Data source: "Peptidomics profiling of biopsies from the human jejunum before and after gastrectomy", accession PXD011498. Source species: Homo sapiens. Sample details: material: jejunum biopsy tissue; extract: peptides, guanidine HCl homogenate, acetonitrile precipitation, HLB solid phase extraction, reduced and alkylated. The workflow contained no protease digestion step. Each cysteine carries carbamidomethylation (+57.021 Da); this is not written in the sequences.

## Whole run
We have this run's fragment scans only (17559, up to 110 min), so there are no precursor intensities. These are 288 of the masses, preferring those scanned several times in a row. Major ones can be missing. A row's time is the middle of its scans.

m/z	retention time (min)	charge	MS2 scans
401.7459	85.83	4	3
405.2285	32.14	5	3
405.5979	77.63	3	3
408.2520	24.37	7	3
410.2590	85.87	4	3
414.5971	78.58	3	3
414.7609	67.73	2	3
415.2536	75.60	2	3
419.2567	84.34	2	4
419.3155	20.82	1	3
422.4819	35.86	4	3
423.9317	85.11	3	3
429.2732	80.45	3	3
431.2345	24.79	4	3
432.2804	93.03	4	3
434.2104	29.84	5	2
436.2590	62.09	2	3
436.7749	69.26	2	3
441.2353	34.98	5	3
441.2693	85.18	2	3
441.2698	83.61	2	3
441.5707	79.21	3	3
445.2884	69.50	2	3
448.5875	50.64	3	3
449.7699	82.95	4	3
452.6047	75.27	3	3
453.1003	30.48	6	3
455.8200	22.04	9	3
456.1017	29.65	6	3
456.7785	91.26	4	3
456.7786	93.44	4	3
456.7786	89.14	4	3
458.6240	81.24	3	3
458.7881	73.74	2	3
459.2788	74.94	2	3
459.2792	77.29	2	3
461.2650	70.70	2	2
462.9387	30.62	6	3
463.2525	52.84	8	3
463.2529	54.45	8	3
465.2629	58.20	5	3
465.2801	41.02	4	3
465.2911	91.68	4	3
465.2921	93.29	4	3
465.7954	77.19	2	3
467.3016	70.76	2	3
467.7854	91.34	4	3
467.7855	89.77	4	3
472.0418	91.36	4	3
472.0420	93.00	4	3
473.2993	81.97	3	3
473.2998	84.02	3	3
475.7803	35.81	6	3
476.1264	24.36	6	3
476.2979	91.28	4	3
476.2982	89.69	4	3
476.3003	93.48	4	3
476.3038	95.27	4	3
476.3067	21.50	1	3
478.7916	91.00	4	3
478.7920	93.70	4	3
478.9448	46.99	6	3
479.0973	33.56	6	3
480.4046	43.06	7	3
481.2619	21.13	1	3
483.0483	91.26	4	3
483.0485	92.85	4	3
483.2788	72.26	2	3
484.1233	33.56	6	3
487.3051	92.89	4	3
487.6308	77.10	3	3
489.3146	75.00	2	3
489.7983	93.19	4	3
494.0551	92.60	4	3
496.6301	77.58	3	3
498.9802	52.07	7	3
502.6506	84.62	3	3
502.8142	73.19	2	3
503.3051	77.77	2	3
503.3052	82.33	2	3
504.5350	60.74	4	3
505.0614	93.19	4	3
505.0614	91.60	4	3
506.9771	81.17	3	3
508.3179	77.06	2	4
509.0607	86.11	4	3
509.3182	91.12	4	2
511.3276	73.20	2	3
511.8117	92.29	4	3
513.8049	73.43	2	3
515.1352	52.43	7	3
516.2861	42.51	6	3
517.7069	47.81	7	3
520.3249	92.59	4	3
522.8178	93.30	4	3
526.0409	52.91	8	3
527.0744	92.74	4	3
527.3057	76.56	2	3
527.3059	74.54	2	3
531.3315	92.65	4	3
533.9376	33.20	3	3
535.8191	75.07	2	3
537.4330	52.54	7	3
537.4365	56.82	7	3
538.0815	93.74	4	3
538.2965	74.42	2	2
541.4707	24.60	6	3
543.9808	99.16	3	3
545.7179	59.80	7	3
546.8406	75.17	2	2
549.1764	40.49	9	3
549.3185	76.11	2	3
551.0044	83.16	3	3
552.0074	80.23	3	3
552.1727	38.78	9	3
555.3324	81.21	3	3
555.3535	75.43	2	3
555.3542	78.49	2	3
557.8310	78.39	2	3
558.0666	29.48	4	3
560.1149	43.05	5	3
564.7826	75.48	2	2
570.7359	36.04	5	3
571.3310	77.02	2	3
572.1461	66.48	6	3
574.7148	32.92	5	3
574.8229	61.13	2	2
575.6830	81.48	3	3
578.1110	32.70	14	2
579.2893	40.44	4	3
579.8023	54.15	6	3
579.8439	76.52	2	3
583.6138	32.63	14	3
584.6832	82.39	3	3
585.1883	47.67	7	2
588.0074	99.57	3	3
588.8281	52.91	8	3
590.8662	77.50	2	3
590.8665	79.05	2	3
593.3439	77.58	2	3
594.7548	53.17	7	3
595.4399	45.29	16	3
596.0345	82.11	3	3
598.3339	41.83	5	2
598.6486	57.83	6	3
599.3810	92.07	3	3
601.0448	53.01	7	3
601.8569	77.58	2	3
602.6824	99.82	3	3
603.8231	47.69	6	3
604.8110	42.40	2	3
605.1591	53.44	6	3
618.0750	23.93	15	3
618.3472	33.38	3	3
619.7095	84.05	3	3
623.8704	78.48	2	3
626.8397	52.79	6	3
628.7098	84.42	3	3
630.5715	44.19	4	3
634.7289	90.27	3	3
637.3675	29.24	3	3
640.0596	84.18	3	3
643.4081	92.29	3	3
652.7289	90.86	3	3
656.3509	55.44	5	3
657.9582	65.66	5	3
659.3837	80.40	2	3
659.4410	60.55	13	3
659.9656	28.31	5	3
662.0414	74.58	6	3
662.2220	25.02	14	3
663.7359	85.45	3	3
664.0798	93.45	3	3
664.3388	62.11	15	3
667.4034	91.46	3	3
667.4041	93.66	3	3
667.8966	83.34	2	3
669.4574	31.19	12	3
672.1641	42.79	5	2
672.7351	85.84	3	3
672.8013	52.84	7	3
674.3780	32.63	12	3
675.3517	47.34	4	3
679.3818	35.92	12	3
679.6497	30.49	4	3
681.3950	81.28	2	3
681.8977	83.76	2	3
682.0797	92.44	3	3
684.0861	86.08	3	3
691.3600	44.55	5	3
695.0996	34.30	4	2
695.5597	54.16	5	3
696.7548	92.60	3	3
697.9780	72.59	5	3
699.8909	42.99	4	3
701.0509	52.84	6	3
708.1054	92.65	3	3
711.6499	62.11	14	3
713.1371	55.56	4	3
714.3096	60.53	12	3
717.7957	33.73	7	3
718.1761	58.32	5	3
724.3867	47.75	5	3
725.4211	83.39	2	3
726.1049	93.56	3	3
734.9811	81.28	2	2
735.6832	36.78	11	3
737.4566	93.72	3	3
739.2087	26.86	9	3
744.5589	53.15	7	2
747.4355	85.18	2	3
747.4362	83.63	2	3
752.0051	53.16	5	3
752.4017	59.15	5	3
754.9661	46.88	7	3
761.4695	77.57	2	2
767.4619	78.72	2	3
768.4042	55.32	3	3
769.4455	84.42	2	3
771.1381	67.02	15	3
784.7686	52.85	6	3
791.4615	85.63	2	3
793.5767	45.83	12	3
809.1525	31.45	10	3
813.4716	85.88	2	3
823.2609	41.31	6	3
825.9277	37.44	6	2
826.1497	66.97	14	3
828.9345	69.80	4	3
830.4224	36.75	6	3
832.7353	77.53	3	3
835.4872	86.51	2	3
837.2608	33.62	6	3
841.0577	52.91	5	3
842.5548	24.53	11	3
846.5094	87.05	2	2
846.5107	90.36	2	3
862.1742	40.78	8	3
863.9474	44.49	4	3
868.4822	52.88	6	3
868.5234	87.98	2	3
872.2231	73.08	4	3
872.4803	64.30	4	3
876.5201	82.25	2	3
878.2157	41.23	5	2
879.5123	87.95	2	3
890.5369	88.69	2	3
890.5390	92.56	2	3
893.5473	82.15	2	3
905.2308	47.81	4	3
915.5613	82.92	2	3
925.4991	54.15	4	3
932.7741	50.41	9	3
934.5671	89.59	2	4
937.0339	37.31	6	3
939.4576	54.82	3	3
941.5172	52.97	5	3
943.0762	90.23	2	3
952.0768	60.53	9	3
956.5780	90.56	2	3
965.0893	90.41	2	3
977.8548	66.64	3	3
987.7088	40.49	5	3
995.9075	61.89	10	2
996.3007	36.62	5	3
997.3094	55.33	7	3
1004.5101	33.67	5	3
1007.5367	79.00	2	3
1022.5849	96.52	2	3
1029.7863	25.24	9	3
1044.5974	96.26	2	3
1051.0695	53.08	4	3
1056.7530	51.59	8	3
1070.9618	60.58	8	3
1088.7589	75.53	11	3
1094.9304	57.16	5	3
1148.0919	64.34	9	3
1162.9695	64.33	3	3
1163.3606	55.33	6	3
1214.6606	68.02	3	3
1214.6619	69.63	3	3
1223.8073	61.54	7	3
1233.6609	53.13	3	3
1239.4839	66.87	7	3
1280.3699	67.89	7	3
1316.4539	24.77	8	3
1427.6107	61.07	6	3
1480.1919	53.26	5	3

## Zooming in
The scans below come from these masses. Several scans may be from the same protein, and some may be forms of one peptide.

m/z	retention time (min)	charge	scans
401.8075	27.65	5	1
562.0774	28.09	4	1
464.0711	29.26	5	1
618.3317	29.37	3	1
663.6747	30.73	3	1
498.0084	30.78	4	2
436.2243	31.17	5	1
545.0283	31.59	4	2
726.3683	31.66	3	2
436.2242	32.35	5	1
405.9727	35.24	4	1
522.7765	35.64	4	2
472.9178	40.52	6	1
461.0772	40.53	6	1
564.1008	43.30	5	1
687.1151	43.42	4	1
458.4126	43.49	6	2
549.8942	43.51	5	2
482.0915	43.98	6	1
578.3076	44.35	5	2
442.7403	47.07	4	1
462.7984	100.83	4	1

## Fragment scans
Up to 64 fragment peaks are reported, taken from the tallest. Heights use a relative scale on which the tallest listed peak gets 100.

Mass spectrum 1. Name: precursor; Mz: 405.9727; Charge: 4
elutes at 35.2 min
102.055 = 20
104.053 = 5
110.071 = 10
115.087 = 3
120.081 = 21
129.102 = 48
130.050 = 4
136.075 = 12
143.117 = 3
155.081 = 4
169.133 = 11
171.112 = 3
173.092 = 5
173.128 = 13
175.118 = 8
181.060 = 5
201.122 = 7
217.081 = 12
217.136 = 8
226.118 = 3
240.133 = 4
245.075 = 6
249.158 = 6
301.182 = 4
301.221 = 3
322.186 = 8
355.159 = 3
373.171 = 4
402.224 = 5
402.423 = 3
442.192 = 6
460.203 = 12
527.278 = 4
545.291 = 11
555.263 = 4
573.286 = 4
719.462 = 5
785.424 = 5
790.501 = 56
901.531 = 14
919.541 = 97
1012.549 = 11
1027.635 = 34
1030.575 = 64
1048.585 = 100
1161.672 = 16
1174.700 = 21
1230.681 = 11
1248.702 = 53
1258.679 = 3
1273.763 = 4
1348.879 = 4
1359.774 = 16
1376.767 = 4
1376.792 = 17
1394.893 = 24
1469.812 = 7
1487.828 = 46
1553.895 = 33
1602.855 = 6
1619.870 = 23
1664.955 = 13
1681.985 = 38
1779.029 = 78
Peptide candidates: {"DEKSLEEARKIFR": "high, 99%"}
From: Glutathione S-transferase A1 (GSTA1, P08263) (or a close relative)
Explained peaks: 102.055 -> Imm-E, 120.081 -> Imm-F, 173.128 -> int SL-CO, 175.118 -> y1, 201.122 -> int SL, 217.081 -> a2, 245.075 -> b2, 322.186 -> y2, 355.159 -> b3-H2O, 373.171 -> b3, 442.192 -> b4-H2O, 460.203 -> b4, 545.291 -> a5, 573.286 -> b5, 719.462 -> y5, 790.501 -> y6, 901.531 -> y7-H2O, 919.541 -> y7, 1030.575 -> y8-H2O, 1048.585 -> y8, 1161.672 -> y9, 1230.681 -> y10-H2O, 1248.702 -> y10, 1359.774 -> y11-NH3, 1376.792 -> y11, 1487.828 -> y12-H2O

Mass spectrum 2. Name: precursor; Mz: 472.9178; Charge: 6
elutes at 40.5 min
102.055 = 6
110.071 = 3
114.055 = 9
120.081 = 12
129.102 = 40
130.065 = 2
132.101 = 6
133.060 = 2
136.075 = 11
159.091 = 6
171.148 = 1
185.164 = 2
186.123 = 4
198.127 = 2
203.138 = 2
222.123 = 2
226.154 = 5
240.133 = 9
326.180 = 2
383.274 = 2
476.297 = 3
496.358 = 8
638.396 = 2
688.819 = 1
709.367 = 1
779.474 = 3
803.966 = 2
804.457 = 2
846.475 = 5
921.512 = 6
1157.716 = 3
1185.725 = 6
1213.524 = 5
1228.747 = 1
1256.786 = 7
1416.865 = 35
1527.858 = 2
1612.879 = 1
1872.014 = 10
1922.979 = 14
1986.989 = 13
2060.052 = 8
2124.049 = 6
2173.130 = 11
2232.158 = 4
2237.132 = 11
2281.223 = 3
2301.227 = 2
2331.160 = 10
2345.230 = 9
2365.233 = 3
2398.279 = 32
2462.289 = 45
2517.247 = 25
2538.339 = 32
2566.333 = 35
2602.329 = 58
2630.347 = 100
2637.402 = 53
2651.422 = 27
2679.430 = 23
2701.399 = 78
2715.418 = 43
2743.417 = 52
Peptide candidates: {"[+42.0106]-AEKPKLHYFNARGRM[+15.9949]ESTRWLLA": "fairly high, 95%"}
From: Glutathione S-transferase A1 (GSTA1, P08263)
Explained peaks: 102.055 -> Imm-E, 110.071 -> Imm-H, 114.055 -> b1, 120.081 -> Imm-F, 136.075 -> Imm-Y, 159.091 -> Imm-W, 203.138 -> y2, 226.154 -> int KP, 476.297 -> int PKLH, 846.475 -> b7, 1922.979 -> y16-CH4SO, 1986.989 -> b16, 2060.052 -> y17-CH4SO, 2124.049 -> y17, 2173.130 -> y18-CH4SO, 2237.132 -> y18, 2301.227 -> y19-CH4SO, 2331.160 -> b19, 2365.233 -> y19, 2398.279 -> y20-CH4SO, 2462.289 -> y20, 2517.247 -> b20, 2566.333 -> b21-CH4SO, 2602.329 -> a21, 2630.347 -> b21, 2679.430 -> b22-CH4SO, 2701.399 -> y22-H2O, 2715.418 -> a22, 2743.417 -> b22

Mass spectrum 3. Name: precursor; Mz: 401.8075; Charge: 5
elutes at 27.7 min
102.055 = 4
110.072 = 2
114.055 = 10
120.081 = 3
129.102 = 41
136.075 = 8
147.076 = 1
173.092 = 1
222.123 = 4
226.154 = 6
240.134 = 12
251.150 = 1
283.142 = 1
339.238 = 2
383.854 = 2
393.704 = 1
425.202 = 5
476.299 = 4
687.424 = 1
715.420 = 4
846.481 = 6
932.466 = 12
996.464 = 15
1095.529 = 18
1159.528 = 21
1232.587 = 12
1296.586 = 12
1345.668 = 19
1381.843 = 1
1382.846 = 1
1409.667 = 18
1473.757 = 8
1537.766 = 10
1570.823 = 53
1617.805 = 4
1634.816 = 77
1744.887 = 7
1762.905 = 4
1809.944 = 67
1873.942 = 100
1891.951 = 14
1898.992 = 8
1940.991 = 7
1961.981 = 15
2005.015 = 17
Compared with scan 2, this peptide measures about 827.46 Da lighter. Shared peaks include scan 2's b1 and b7. Shifted by that mass: scan 2's y17 to 1296.586 (y10 here), y18 to 1409.667 (y11 here), y19 to 1537.766 (y12 here), y20 to 1634.816 (y13 here).
Peptide candidates: {"[+42.0106]-AEKPKLHYFNARGRM[+15.9949]E": "high, 99%"}
From: Glutathione S-transferase A1 (GSTA1, P08263)
Explained peaks: 102.055 -> Imm-E, 110.072 -> Imm-H, 114.055 -> b1, 120.081 -> Imm-F, 136.075 -> Imm-Y, 226.154 -> int KP, 251.150 -> int LH, 339.238 -> int PKL, 425.202 -> y7^2, 476.299 -> int PKLH, 846.481 -> b7, 932.466 -> y8-CH4SO, 996.464 -> y8, 1095.529 -> y9-CH4SO, 1159.528 -> y9, 1232.587 -> y10-CH4SO, 1296.586 -> y10, 1345.668 -> y11-CH4SO, 1409.667 -> y11, 1473.757 -> y12-CH4SO, 1537.766 -> y12, 1570.823 -> y13-CH4SO, 1634.816 -> y13, 1744.887 -> y14-H2O, 1762.905 -> y14, 1873.942 -> y15-H2O, 1891.951 -> y15

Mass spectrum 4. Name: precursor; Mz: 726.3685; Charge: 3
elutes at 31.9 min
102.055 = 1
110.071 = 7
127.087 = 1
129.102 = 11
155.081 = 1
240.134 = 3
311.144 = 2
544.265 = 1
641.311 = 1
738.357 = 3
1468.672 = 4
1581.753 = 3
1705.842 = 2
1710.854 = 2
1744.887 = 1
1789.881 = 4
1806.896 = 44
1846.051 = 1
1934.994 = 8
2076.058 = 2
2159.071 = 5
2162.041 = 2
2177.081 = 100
Relative to scan 3, the neutral mass is about 172.08 Da heavier. Shifted by that mass: that scan's y10 to 1468.672 (y12 here), y11 to 1581.753 (y13 here), y13 to 1806.896 (y15 here), y14 to 1934.994 (y16 here).
Peptide candidates: {"[+42.0106]-AEKPKLHYFNARGRMEST": "low, 60%", "another sequence or form": "low, 40%"}
From: Glutathione S-transferase A1 (GSTA1, P08263), if the peptide is right
Explained peaks: 102.055 -> y1-H2O, 110.071 -> Imm-H, 1468.672 -> y12, 1581.753 -> y13, 1789.881 -> y15-NH3, 1806.896 -> y15, 1934.994 -> y16, 2177.081 -> parent

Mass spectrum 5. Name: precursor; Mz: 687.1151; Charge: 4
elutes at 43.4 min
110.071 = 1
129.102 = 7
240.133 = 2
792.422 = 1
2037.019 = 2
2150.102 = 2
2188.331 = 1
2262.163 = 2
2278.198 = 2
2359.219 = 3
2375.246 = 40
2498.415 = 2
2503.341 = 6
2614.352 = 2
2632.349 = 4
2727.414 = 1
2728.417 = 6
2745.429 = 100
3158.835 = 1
Compared with scan 2, the neutral mass is about 87.03 Da lighter. Shifted by that mass: that scan's y17 to 2037.019 (y16 here), y18 to 2150.102 (y17 here), y19 to 2278.198 (y18 here), y20 to 2375.246 (y19 here).
Peptide candidates: {"[+42.0106]-AEKPKLHYFNARGRMESTRWLL": "fairly high, 90%"}
From: Glutathione S-transferase A1 (GSTA1, P08263)
Explained peaks: 110.071 -> Imm-H, 792.422 -> y19^3, 2037.019 -> y16, 2150.102 -> y17, 2278.198 -> y18, 2375.246 -> y19, 2503.341 -> y20, 2614.352 -> b21, 2745.429 -> parent

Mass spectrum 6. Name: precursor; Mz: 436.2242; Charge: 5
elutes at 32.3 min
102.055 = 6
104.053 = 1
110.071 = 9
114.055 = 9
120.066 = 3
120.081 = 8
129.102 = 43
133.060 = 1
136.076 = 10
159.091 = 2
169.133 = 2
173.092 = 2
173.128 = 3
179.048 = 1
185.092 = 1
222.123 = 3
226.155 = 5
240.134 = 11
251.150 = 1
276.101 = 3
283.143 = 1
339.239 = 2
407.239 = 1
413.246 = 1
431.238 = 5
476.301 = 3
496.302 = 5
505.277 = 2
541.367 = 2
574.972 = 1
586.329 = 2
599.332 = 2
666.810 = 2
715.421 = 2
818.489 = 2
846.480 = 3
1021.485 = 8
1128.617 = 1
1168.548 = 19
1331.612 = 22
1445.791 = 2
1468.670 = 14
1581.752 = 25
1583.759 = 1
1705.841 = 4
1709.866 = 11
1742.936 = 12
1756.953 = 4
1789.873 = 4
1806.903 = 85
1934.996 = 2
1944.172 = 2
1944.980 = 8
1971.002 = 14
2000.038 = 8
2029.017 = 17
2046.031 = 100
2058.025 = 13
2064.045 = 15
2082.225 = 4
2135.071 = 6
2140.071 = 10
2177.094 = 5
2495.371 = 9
Compared with scan 5, this peptide measures about 568.35 Da lighter. Moved by the same mass: scan 5's y16 to 1468.670 (y12 here), y17 to 1581.752 (y13 here), y18 to 1709.866 (y14 here), y19 to 1806.903 (y15 here), y20 to 1934.996 (y16 here).
Peptide candidates: {"[+42.0106]-AEKPKLHYFNARGRMEST": "high, 99%"}
From: Glutathione S-transferase A1 (GSTA1, P08263)
Explained peaks: 102.055 -> y1-H2O, 104.053 -> Imm-M, 110.071 -> Imm-H, 114.055 -> b1, 120.066 -> y1, 120.081 -> Imm-F, 136.076 -> Imm-Y, 226.155 -> int KP, 251.150 -> int LH, 339.239 -> int PKL, 505.277 -> b8^2, 818.489 -> a7, 846.480 -> b7, 1021.485 -> y9, 1168.548 -> y10, 1331.612 -> y11, 1468.670 -> y12, 1581.752 -> y13, 1709.866 -> y14, 1789.873 -> y15-NH3, 1806.903 -> y15, 1934.996 -> y16, 1971.002 -> b16, 2046.031 -> y17-H2O, 2058.025 -> b17, 2064.045 -> y17, 2177.094 -> parent

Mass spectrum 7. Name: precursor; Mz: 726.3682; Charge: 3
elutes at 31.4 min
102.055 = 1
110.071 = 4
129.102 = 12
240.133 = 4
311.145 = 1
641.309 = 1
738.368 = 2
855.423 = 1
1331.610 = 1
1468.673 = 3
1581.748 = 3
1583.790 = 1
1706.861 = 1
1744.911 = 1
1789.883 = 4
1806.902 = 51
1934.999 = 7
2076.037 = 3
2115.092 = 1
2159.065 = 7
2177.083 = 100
The same neutral mass as scan 6, in a different charge state. The peaks in common include scan 6's y11, y12, y13, y15 and y16.
Peptide candidates: {"[+42.0106]-AEKPKLHYFNARGRMEST": "fairly high, 90%"}
From: Glutathione S-transferase A1 (GSTA1, P08263)
Explained peaks: 102.055 -> y1-H2O, 110.071 -> Imm-H, 855.423 -> y14^2, 1331.610 -> y11, 1468.673 -> y12, 1581.748 -> y13, 1789.883 -> y15-NH3, 1806.902 -> y15, 1934.999 -> y16, 2177.083 -> parent

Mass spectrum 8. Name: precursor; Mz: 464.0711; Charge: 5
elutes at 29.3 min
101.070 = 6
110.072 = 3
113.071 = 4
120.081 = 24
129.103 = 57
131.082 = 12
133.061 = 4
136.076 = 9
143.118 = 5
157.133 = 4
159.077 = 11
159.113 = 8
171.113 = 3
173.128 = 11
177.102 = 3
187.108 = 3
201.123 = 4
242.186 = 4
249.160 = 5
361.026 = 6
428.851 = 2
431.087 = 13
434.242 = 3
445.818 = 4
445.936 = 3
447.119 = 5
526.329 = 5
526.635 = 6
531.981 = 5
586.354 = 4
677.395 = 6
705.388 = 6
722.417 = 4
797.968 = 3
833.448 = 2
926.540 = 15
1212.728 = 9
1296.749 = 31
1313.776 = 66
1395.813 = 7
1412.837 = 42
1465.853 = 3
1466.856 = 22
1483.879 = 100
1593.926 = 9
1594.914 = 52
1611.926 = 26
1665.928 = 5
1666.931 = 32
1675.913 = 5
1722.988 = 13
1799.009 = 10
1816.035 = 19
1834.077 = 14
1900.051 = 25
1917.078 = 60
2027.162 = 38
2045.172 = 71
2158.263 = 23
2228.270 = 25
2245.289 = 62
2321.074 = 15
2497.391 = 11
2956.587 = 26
Peptide candidates: {"ASIKTGFQAVTGKRAQLRAKAN": "high, 99%"}
From: Eukaryotic translation initiation factor 2 subunit 2 (EIF2S2, P20042)
Explained peaks: 101.070 -> Imm-Q, 120.081 -> Imm-F, 131.082 -> a2, 133.061 -> y1, 143.118 -> int AV-CO, 159.077 -> b2, 171.113 -> int AV, 173.128 -> int SI-CO, 201.123 -> int SI, 242.186 -> int IK, 434.242 -> int KTGF, 677.395 -> a7, 705.388 -> b7, 797.968 -> y15-NH3^2, 833.448 -> b8, 1212.728 -> y11, 1296.749 -> y12-NH3, 1313.776 -> y12, 1395.813 -> y13-NH3, 1412.837 -> y13, 1466.856 -> y14-NH3, 1483.879 -> y14, 1593.926 -> y15-H2O, 1594.914 -> y15-NH3, 1611.926 -> y15, 1799.009 -> y17-NH3, 1816.035 -> y17, 1900.051 -> y18-NH3, 1917.078 -> y18, 2027.162 -> y19-H2O, 2045.172 -> y19, 2158.263 -> y20, 2228.270 -> y21-NH3, 2245.289 -> y21

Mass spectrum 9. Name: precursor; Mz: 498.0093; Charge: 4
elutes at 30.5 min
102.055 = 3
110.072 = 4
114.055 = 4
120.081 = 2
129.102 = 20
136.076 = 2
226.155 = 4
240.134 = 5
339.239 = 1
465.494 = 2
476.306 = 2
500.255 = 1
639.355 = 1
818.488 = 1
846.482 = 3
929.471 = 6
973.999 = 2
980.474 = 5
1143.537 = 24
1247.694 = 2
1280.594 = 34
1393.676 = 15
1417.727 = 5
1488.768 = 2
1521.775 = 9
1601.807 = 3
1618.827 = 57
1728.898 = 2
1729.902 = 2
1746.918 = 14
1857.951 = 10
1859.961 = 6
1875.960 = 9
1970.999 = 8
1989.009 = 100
Against scan 3, this peptide measures about 15.99 Da lighter. The peaks in common include scan 3's b1 and b7. Shifted by that mass: that scan's y8 to 980.474, y9 to 1143.537, y10 to 1280.594, y11 to 1393.676, y12 to 1521.775.
Peptide candidates: {"[+42.0106]-AEKPKLHYFNARGRME": "high, 99%"}
From: Glutathione S-transferase A1 (GSTA1, P08263)
Explained peaks: 102.055 -> Imm-E, 110.072 -> Imm-H, 114.055 -> b1, 120.081 -> Imm-F, 136.076 -> Imm-Y, 226.155 -> int KP, 339.239 -> int PKL, 818.488 -> a7, 846.482 -> b7, 980.474 -> y8, 1143.537 -> y9, 1280.594 -> y10, 1393.676 -> y11, 1521.775 -> y12, 1601.807 -> y13-NH3, 1618.827 -> y13, 1728.898 -> y14-H2O, 1729.902 -> y14-NH3, 1746.918 -> y14, 1857.951 -> y15-H2O, 1875.960 -> y15, 1989.009 -> parent

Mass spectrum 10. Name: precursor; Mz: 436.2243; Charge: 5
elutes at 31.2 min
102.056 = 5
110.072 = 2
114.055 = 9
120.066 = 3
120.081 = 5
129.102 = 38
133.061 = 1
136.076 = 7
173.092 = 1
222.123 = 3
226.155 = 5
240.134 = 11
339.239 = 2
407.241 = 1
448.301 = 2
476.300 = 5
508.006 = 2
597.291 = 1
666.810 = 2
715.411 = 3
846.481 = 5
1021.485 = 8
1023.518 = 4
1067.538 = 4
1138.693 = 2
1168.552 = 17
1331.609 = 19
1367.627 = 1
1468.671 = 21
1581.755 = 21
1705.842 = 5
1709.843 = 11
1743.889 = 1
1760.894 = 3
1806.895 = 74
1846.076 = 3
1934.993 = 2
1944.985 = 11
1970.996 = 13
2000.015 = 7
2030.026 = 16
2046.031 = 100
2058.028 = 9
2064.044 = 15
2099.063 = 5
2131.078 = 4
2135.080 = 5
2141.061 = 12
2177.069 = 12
The same precursor as scan 6. Recurring here: that scan's y10, y11, y12, y13, y14, y15, y16 and y17.
Peptide candidates: {"[+42.0106]-AEKPKLHYFNARGRMEST": "high, 99%"}
From: Glutathione S-transferase A1 (GSTA1, P08263)
Explained peaks: 102.056 -> y1-H2O, 110.072 -> Imm-H, 114.055 -> b1, 120.066 -> y1, 120.081 -> Imm-F, 136.076 -> Imm-Y, 226.155 -> int KP, 339.239 -> int PKL, 476.300 -> int PKLH, 846.481 -> b7, 1021.485 -> y9, 1023.518 -> y17-H2O^2, 1168.552 -> y10, 1331.609 -> y11, 1468.671 -> y12, 1581.755 -> y13, 1709.843 -> y14, 1806.895 -> y15, 1934.993 -> y16, 1970.996 -> b16, 2030.026 -> a17, 2046.031 -> y17-H2O, 2058.028 -> b17, 2064.044 -> y17

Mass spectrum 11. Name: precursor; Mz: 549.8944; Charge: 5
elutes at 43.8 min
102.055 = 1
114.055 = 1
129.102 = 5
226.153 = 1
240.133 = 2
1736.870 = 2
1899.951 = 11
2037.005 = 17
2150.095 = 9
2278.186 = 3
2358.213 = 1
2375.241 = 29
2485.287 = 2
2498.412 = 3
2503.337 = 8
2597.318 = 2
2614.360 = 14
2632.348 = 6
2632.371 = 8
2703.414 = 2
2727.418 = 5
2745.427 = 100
Same neutral mass as scan 5, at another charge and at about the same time. Shared peaks include scan 5's y16, y17, y18, y19 and y20.
Peptide candidates: {"[+42.0106]-AEKPKLHYFNARGRMESTRWLL": "fairly high, 90%"}
From: Glutathione S-transferase A1 (GSTA1, P08263)
Explained peaks: 102.055 -> Imm-E, 114.055 -> b1, 226.153 -> int KP, 1899.951 -> y15, 2037.005 -> y16, 2150.095 -> y17, 2278.186 -> y18, 2358.213 -> y19-NH3, 2375.241 -> y19, 2503.337 -> y20, 2597.318 -> b21-NH3, 2632.371 -> y21, 2745.427 -> parent

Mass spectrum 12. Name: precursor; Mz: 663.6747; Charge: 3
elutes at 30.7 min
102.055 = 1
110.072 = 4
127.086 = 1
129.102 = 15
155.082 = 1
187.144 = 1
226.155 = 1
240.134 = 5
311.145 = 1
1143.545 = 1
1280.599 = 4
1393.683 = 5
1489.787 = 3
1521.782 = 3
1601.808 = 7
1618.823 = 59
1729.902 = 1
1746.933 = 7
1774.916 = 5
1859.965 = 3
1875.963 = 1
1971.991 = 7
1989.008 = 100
Same neutral mass as scan 9, in a different charge state and at about the same time. The peaks in common include scan 9's y9, y10, y11, y12, y13, y14 and y15.
Peptide candidates: {"[+42.0106]-AEKPKLHYFNARGRME": "fairly high, 90%"}
From: Glutathione S-transferase A1 (GSTA1, P08263)
Explained peaks: 102.055 -> Imm-E, 110.072 -> Imm-H, 1143.545 -> y9, 1280.599 -> y10, 1393.683 -> y11, 1521.782 -> y12, 1601.808 -> y13-NH3, 1618.823 -> y13, 1729.902 -> y14-NH3, 1746.933 -> y14, 1875.963 -> y15, 1989.008 -> parent

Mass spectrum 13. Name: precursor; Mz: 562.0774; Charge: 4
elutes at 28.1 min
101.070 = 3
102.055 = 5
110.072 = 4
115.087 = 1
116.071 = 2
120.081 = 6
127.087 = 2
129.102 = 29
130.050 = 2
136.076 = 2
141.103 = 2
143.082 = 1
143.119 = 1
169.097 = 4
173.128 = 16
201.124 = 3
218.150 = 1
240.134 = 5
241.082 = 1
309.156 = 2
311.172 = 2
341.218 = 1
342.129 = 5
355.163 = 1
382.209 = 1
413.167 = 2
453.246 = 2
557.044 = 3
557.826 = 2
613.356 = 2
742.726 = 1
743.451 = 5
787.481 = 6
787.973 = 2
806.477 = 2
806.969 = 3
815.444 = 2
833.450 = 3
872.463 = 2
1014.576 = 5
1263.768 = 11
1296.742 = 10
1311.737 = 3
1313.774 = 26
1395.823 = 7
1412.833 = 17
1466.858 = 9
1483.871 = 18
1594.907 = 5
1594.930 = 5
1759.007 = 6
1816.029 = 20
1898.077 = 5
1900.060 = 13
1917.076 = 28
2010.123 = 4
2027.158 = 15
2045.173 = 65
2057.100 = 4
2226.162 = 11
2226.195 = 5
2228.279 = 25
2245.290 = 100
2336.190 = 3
Relative to scan 8, this peptide measures about 71.04 Da lighter. The peaks in common include that scan's y12, y13, y14, y17, y18 and y19.
Peptide candidates: {"SIKTGFQAVTGKRAQLRAKAN": "fairly high, 90%"}
From: Eukaryotic translation initiation factor 2 subunit 2 (EIF2S2, P20042)
Explained peaks: 101.070 -> Imm-Q, 120.081 -> Imm-F, 173.128 -> a2, 201.124 -> b2, 557.826 -> parent-NH3^4, 806.477 -> y15^2, 815.444 -> b8-H2O, 833.450 -> b8, 1014.576 -> y19-NH3^2, 1296.742 -> y12-NH3, 1313.774 -> y12, 1395.823 -> y13-NH3, 1412.833 -> y13, 1466.858 -> y14-NH3, 1483.871 -> y14, 1594.907 -> y15-NH3, 1759.007 -> y16, 1816.029 -> y17, 1900.060 -> y18-NH3, 1917.076 -> y18, 2027.158 -> y19-H2O, 2045.173 -> y19, 2245.290 -> parent

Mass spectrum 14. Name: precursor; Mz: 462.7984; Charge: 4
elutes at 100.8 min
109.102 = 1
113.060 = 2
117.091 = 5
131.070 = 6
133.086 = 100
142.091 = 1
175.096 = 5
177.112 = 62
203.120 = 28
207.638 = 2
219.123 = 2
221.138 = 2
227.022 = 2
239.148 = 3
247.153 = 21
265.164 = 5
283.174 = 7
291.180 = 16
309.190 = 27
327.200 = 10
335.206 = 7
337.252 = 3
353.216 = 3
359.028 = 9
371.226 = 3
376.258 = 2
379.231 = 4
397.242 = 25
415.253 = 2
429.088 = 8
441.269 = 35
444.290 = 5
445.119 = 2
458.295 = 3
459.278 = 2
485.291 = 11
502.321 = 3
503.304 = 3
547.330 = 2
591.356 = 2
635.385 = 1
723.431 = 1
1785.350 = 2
Peptide candidates: no confident match

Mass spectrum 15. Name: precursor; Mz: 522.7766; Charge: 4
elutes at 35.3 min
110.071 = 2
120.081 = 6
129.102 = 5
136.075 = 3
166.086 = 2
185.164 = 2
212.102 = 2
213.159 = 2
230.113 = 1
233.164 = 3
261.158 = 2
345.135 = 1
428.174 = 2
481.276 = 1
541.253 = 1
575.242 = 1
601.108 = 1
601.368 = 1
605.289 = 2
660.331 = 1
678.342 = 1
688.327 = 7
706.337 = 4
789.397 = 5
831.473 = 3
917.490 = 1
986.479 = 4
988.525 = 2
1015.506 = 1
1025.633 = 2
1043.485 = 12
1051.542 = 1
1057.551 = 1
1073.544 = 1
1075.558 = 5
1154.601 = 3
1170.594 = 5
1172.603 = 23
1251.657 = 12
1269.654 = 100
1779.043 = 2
Peptide candidates: {"IFSEQTIPPSAKYGGRHTV": "high, 99%"}
From: Isocitrate dehydrogenase [NAD] subunit gamma, mitochondrial (IDH3G, P51553)
Explained peaks: 110.071 -> Imm-H, 120.081 -> Imm-F, 136.075 -> Imm-Y, 212.102 -> int QT-H2O, 230.113 -> int QT, 233.164 -> a2, 261.158 -> b2, 481.276 -> int PPSAK, 605.289 -> b5, 678.342 -> a6, 688.327 -> b6-H2O, 706.337 -> b6, 789.397 -> y7, 917.490 -> y8, 988.525 -> y9, 1057.551 -> y10-H2O, 1075.558 -> y10, 1154.601 -> y11-H2O, 1172.603 -> y11, 1251.657 -> y12-H2O, 1269.654 -> y12

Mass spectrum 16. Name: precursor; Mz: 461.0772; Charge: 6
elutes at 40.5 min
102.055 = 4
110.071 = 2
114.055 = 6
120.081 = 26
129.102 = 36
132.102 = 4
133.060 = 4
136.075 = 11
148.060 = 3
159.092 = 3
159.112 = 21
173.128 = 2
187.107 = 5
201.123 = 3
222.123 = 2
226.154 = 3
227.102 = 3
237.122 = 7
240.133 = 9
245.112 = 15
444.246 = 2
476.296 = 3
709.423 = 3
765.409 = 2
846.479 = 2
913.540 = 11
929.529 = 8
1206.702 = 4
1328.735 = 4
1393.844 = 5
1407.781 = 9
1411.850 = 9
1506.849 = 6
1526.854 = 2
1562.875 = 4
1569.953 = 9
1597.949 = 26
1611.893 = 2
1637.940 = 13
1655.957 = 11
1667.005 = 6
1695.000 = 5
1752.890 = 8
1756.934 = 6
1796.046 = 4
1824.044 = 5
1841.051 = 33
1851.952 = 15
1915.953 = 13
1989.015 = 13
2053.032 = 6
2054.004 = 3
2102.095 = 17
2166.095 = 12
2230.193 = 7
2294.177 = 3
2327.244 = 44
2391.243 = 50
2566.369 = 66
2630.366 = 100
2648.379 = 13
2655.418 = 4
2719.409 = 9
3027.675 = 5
Against scan 11, the neutral mass is about 15.98 Da heavier. The peaks in common include scan 11's b1. Moved by the same mass: scan 11's y15 to 1915.953, y17 to 2166.095, y18 to 2294.177, y19 to 2391.243, y21 to 2648.379.
Peptide candidates: {"[+42.0106]-AEKPKLHYFNARGRM[+15.9949]ESTRWLL": "fairly high, 90%"}
From: Glutathione S-transferase A1 (GSTA1, P08263)
Explained peaks: 102.055 -> Imm-E, 110.071 -> Imm-H, 114.055 -> b1, 120.081 -> Imm-F, 132.102 -> y1, 136.075 -> Imm-Y, 159.092 -> Imm-W, 476.296 -> int PKLH, 709.423 -> b6, 765.409 -> y18^3, 846.479 -> b7, 1752.890 -> y14, 1851.952 -> y15-CH4SO, 1915.953 -> y15, 1989.015 -> y16-CH4SO, 2102.095 -> y17-CH4SO, 2166.095 -> y17, 2230.193 -> y18-CH4SO, 2294.177 -> y18, 2327.244 -> y19-CH4SO, 2391.243 -> y19, 2648.379 -> y21

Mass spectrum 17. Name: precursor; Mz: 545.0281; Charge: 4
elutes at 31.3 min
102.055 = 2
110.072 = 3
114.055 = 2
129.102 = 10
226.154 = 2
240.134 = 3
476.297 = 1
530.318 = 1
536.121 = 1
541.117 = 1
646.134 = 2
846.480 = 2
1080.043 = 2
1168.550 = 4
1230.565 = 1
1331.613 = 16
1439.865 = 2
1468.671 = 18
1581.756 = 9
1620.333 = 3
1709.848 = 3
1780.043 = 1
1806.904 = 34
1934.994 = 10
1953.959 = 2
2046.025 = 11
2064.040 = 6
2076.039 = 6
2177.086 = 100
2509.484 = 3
The same neutral mass as scan 7, at another charge and at about the same time. Shared peaks include that scan's y11, y12, y13, y15 and y16.
Peptide candidates: {"[+42.0106]-AEKPKLHYFNARGRMEST": "fairly high, 90%"}
From: Glutathione S-transferase A1 (GSTA1, P08263)
Explained peaks: 102.055 -> y1-H2O, 110.072 -> Imm-H, 114.055 -> b1, 226.154 -> int KP, 476.297 -> int PKLH, 846.480 -> b7, 1168.550 -> y10, 1331.613 -> y11, 1468.671 -> y12, 1581.756 -> y13, 1709.848 -> y14, 1806.904 -> y15, 1934.994 -> y16, 1953.959 -> b16-NH3, 2046.025 -> y17-H2O, 2064.040 -> y17, 2177.086 -> parent

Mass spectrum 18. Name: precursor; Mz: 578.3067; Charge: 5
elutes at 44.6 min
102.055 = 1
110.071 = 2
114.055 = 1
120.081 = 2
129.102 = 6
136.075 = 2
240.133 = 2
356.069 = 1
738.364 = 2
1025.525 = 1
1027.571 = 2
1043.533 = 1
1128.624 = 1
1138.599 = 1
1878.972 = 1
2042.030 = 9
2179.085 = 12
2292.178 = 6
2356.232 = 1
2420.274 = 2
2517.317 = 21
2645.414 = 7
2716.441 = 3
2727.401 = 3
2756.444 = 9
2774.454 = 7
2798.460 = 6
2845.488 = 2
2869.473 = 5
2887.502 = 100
Compared with scan 11, the neutral mass is about 142.06 Da heavier. Shared peaks include scan 11's b1. Moved by the same mass: scan 11's y15 to 2042.030 (y17 here), y16 to 2179.085 (y18 here), y17 to 2292.178 (y19 here), y18 to 2420.274 (y20 here), y19 to 2517.317 (y21 here).
Peptide candidates: {"[+42.0106]-AEKPKLHYFNARGRMESTRWLLAA": "fairly high, 90%"}
From: Glutathione S-transferase A1 (GSTA1, P08263)
Explained peaks: 102.055 -> Imm-E, 110.071 -> Imm-H, 114.055 -> b1, 120.081 -> Imm-F, 136.075 -> Imm-Y, 1138.599 -> b9-H2O, 1878.972 -> y16, 2042.030 -> y17, 2179.085 -> y18, 2292.178 -> y19, 2420.274 -> y20, 2517.317 -> y21, 2645.414 -> y22, 2727.401 -> b22, 2756.444 -> y23-H2O, 2774.454 -> y23, 2798.460 -> b23, 2887.502 -> parent

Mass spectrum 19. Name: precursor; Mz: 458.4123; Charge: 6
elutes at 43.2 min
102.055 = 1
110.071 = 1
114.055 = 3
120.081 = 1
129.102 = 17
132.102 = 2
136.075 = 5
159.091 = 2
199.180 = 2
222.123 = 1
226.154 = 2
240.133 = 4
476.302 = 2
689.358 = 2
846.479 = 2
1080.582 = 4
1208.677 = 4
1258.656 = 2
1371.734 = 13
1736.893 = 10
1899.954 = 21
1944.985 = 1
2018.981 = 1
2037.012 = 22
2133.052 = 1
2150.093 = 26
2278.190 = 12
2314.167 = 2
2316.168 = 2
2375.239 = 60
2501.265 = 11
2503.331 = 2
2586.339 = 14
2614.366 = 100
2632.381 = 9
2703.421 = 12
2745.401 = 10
Same neutral mass as scan 5, in a different charge state and at about the same time. The peaks in common include that scan's y16, y17, y18, y19 and y20.
Peptide candidates: {"[+42.0106]-AEKPKLHYFNARGRMESTRWLL": "fairly high, 90%"}
From: Glutathione S-transferase A1 (GSTA1, P08263)
Explained peaks: 102.055 -> Imm-E, 110.071 -> Imm-H, 114.055 -> b1, 120.081 -> Imm-F, 132.102 -> y1, 136.075 -> Imm-Y, 159.091 -> Imm-W, 226.154 -> int KP, 846.479 -> b7, 1736.893 -> y14, 1899.954 -> y15, 2018.981 -> y16-H2O, 2037.012 -> y16, 2133.052 -> y17-NH3, 2150.093 -> y17, 2278.190 -> y18, 2375.239 -> y19, 2501.265 -> b20, 2503.331 -> y20, 2632.381 -> y21

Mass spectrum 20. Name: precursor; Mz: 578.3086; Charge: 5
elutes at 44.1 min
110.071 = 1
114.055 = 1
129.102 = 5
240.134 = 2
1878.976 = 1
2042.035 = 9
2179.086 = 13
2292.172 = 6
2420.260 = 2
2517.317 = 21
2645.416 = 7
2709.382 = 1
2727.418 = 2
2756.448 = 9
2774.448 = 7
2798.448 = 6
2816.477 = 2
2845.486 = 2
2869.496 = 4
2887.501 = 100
Same precursor as scan 18. Recurring here: scan 18's y16, y17, y18, y19, y20, y21, y22 and y23.
Peptide candidates: {"[+42.0106]-AEKPKLHYFNARGRMESTRWLLAA": "fairly high, 90%"}
From: Glutathione S-transferase A1 (GSTA1, P08263)
Explained peaks: 110.071 -> Imm-H, 114.055 -> b1, 1878.976 -> y16, 2042.035 -> y17, 2179.086 -> y18, 2292.172 -> y19, 2420.260 -> y20, 2517.317 -> y21, 2645.416 -> y22, 2709.382 -> b22-H2O, 2727.418 -> b22, 2756.448 -> y23-H2O, 2774.448 -> y23, 2798.448 -> b23, 2887.501 -> parent

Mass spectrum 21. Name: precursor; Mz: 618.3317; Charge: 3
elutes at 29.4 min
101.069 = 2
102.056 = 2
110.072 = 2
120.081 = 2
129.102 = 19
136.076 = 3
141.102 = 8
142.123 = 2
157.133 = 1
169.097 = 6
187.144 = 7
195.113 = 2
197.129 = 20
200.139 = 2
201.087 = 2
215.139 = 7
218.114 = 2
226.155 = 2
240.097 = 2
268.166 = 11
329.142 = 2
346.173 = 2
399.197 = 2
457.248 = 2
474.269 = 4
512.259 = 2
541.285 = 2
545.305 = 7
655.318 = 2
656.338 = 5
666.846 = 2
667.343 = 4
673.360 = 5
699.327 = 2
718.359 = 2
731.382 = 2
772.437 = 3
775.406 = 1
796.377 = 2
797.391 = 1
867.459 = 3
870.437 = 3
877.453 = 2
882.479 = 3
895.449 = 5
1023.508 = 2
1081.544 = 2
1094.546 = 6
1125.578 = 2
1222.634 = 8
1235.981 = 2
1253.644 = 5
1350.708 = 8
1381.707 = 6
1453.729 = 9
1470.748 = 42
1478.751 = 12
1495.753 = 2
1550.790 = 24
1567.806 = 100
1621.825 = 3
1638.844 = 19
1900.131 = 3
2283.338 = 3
Peptide candidates: {"LTAPPGSKEAEVQAKQQA": "high, 99%"}
From: Adapter SH3BGRL (SH3BGRL, O75368)
Explained peaks: 102.056 -> Imm-E, 141.102 -> int AP-CO, 169.097 -> int AP, 187.144 -> a2, 195.113 -> int PP, 197.129 -> b2-H2O, 200.139 -> int AK, 201.087 -> y2-NH3, 215.139 -> b2, 218.114 -> y2, 268.166 -> b3-H2O, 329.142 -> y3-NH3, 346.173 -> y3, 457.248 -> y4-NH3, 474.269 -> y4, 541.285 -> b11^2, 545.305 -> y5, 656.338 -> y6-NH3, 673.360 -> y6, 772.437 -> y7, 775.406 -> y15-H2O^2, 870.437 -> y17^2, 882.479 -> b17^2, 1081.544 -> b11, 1453.729 -> y14-NH3, 1470.748 -> y14, 1550.790 -> y15-NH3, 1567.806 -> y15, 1621.825 -> y16-NH3, 1638.844 -> y16

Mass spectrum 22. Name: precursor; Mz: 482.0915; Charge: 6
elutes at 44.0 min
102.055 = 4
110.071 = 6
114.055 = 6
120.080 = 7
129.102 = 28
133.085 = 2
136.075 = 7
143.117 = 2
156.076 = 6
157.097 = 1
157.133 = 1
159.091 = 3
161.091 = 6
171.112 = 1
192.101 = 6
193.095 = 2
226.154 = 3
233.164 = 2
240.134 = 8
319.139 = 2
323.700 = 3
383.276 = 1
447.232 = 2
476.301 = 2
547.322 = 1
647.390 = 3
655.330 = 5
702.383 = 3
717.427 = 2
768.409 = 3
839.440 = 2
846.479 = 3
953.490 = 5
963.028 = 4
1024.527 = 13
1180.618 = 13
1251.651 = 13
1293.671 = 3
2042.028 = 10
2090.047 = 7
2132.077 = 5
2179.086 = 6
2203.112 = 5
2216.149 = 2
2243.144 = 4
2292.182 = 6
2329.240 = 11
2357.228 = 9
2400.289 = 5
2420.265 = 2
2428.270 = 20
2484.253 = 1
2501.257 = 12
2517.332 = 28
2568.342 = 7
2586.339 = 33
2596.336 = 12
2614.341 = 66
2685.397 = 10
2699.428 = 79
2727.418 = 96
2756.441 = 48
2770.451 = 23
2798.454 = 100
Same neutral mass as scan 20, in a different charge state and at about the same time. The peaks in common include scan 20's b1, b22, b23, y17, y18, y19, y20 and y21.
Peptide candidates: {"[+42.0106]-AEKPKLHYFNARGRMESTRWLLAA": "fairly high, 90%"}
From: Glutathione S-transferase A1 (GSTA1, P08263)
Explained peaks: 102.055 -> Imm-E, 110.071 -> Imm-H, 114.055 -> b1, 120.080 -> Imm-F, 136.075 -> Imm-Y, 159.091 -> Imm-W, 161.091 -> y2, 226.154 -> int KP, 846.479 -> b7, 2042.028 -> y17, 2179.086 -> y18, 2292.182 -> y19, 2420.265 -> y20, 2501.257 -> b20, 2517.332 -> y21, 2586.339 -> a21, 2596.336 -> b21-H2O, 2614.341 -> b21, 2699.428 -> a22, 2727.418 -> b22, 2756.441 -> y23-H2O, 2770.451 -> a23, 2798.454 -> b23

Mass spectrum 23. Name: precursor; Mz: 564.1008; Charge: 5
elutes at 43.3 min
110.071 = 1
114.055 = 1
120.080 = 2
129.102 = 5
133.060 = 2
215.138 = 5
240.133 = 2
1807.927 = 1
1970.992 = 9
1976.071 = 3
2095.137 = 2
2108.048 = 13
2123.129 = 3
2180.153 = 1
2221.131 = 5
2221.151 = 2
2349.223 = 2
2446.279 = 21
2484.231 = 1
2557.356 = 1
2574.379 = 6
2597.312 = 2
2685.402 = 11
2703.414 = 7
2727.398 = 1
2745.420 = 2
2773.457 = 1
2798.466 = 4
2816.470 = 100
Relative to scan 2, this peptide measures about 16.00 Da lighter. Shared peaks include that scan's b1. Moved by the same mass: that scan's b16 to 1970.992, b22 to 2727.398, y17 to 2108.048, y18 to 2221.151, y19 to 2349.223.
Peptide candidates: {"[+42.0106]-AEKPKLHYFNARGRMESTRWLLA": "fairly high, 90%"}
From: Glutathione S-transferase A1 (GSTA1, P08263)
Explained peaks: 110.071 -> Imm-H, 114.055 -> b1, 120.080 -> Imm-F, 1807.927 -> y15, 1970.992 -> b16, 2108.048 -> y17, 2221.151 -> y18, 2349.223 -> y19, 2446.279 -> y20, 2484.231 -> b20-NH3, 2557.356 -> y21-NH3, 2574.379 -> y21, 2597.312 -> b21-NH3, 2685.402 -> y22-H2O, 2703.414 -> y22, 2727.398 -> b22, 2816.470 -> parent

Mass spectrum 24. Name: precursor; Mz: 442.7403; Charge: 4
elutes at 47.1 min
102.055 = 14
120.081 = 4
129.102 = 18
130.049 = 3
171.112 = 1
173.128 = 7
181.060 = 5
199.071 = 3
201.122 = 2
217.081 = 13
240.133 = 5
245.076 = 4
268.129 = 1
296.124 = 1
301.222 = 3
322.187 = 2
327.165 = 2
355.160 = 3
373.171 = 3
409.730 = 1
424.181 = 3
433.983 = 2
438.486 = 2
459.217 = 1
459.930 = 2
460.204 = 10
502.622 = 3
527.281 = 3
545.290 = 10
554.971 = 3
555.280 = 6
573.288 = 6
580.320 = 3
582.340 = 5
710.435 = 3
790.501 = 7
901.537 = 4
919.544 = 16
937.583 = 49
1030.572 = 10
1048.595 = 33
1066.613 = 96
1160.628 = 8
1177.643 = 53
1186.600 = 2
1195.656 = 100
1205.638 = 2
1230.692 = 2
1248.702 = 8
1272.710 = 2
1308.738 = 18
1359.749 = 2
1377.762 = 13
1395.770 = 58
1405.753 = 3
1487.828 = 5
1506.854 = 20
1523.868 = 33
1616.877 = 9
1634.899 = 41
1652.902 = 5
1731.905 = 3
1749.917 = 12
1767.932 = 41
Compared with scan 1, this peptide measures about 147.07 Da heavier. Shared peaks include that scan's b2, b3, b4 and b5. Shifted by that mass: scan 1's y1 to 322.187 (y2 here), y6 to 937.583 (y7 here), y7 to 1066.613 (y8 here), y8 to 1195.656 (y9 here), y9 to 1308.738 (y10 here).
Peptide candidates: {"DEKSLEEARKIFRF": "high, 99%"}
From: Glutathione S-transferase A1 (GSTA1, P08263) (or a close relative)
Explained peaks: 102.055 -> Imm-E, 120.081 -> Imm-F, 173.128 -> int SL-CO, 201.122 -> int SL, 217.081 -> a2, 245.076 -> b2, 322.187 -> y2, 355.160 -> b3-H2O, 373.171 -> b3, 438.486 -> parent-NH3^4, 460.204 -> b4, 545.290 -> a5, 555.280 -> b5-H2O, 573.288 -> b5, 582.340 -> y4, 710.435 -> y5, 937.583 -> y7, 1048.595 -> y8-H2O, 1066.613 -> y8, 1177.643 -> y9-H2O, 1186.600 -> b10, 1195.656 -> y9, 1308.738 -> y10, 1377.762 -> y11-H2O, 1395.770 -> y11, 1506.854 -> y12-NH3, 1523.868 -> y12, 1634.899 -> y13-H2O, 1652.902 -> y13, 1767.932 -> parent

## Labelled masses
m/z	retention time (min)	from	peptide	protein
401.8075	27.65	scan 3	[+42.0106]-AEKPKLHYFNARGRM[+15.9949]E	GSTA1
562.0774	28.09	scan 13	SIKTGFQAVTGKRAQLRAKAN	EIF2S2
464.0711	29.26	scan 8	ASIKTGFQAVTGKRAQLRAKAN	EIF2S2
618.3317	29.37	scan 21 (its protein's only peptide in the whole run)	LTAPPGSKEAEVQAKQQA	SH3BGRL (rests on one peptide)
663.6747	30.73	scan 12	[+42.0106]-AEKPKLHYFNARGRME	GSTA1
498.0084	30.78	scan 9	[+42.0106]-AEKPKLHYFNARGRME	GSTA1
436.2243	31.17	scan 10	[+42.0106]-AEKPKLHYFNARGRMEST	GSTA1
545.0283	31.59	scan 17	[+42.0106]-AEKPKLHYFNARGRMEST	GSTA1
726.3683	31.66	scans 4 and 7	[+42.0106]-AEKPKLHYFNARGRMEST	GSTA1
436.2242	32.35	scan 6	[+42.0106]-AEKPKLHYFNARGRMEST	GSTA1
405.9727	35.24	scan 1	DEKSLEEARKIFR	GSTA1 (or a close relative)
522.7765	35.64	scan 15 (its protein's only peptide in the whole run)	IFSEQTIPPSAKYGGRHTV	IDH3G (rests on one peptide)
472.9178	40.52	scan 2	[+42.0106]-AEKPKLHYFNARGRM[+15.9949]ESTRWLLA	GSTA1
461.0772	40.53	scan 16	[+42.0106]-AEKPKLHYFNARGRM[+15.9949]ESTRWLL	GSTA1
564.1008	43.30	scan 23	[+42.0106]-AEKPKLHYFNARGRMESTRWLLA	GSTA1
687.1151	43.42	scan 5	[+42.0106]-AEKPKLHYFNARGRMESTRWLL	GSTA1
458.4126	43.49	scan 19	[+42.0106]-AEKPKLHYFNARGRMESTRWLL	GSTA1
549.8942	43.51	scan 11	[+42.0106]-AEKPKLHYFNARGRMESTRWLL	GSTA1
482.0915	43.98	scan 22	[+42.0106]-AEKPKLHYFNARGRMESTRWLLAA	GSTA1
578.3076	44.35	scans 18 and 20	[+42.0106]-AEKPKLHYFNARGRMESTRWLLAA	GSTA1
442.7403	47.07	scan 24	DEKSLEEARKIFRF	GSTA1 (or a close relative)
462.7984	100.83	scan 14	no label	-

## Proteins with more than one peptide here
- Scans 1, 2, 3, 5, 6, 7, 9, 10, 11, 12, 16, 17, 18, 19, 20, 22, 23 and 24: 7 peptides of Glutathione S-transferase A1 (GSTA1, P08263). These scans cover residues 2-25 and 209-222 of its 222 residues. 2 of the peptides could also come from a close relative. Scan 4 may belong here too.
- Scans 8 and 13: 2 peptides of Eukaryotic translation initiation factor 2 subunit 2 (EIF2S2, P20042). These scans cover residues 312-333 of its 333 residues.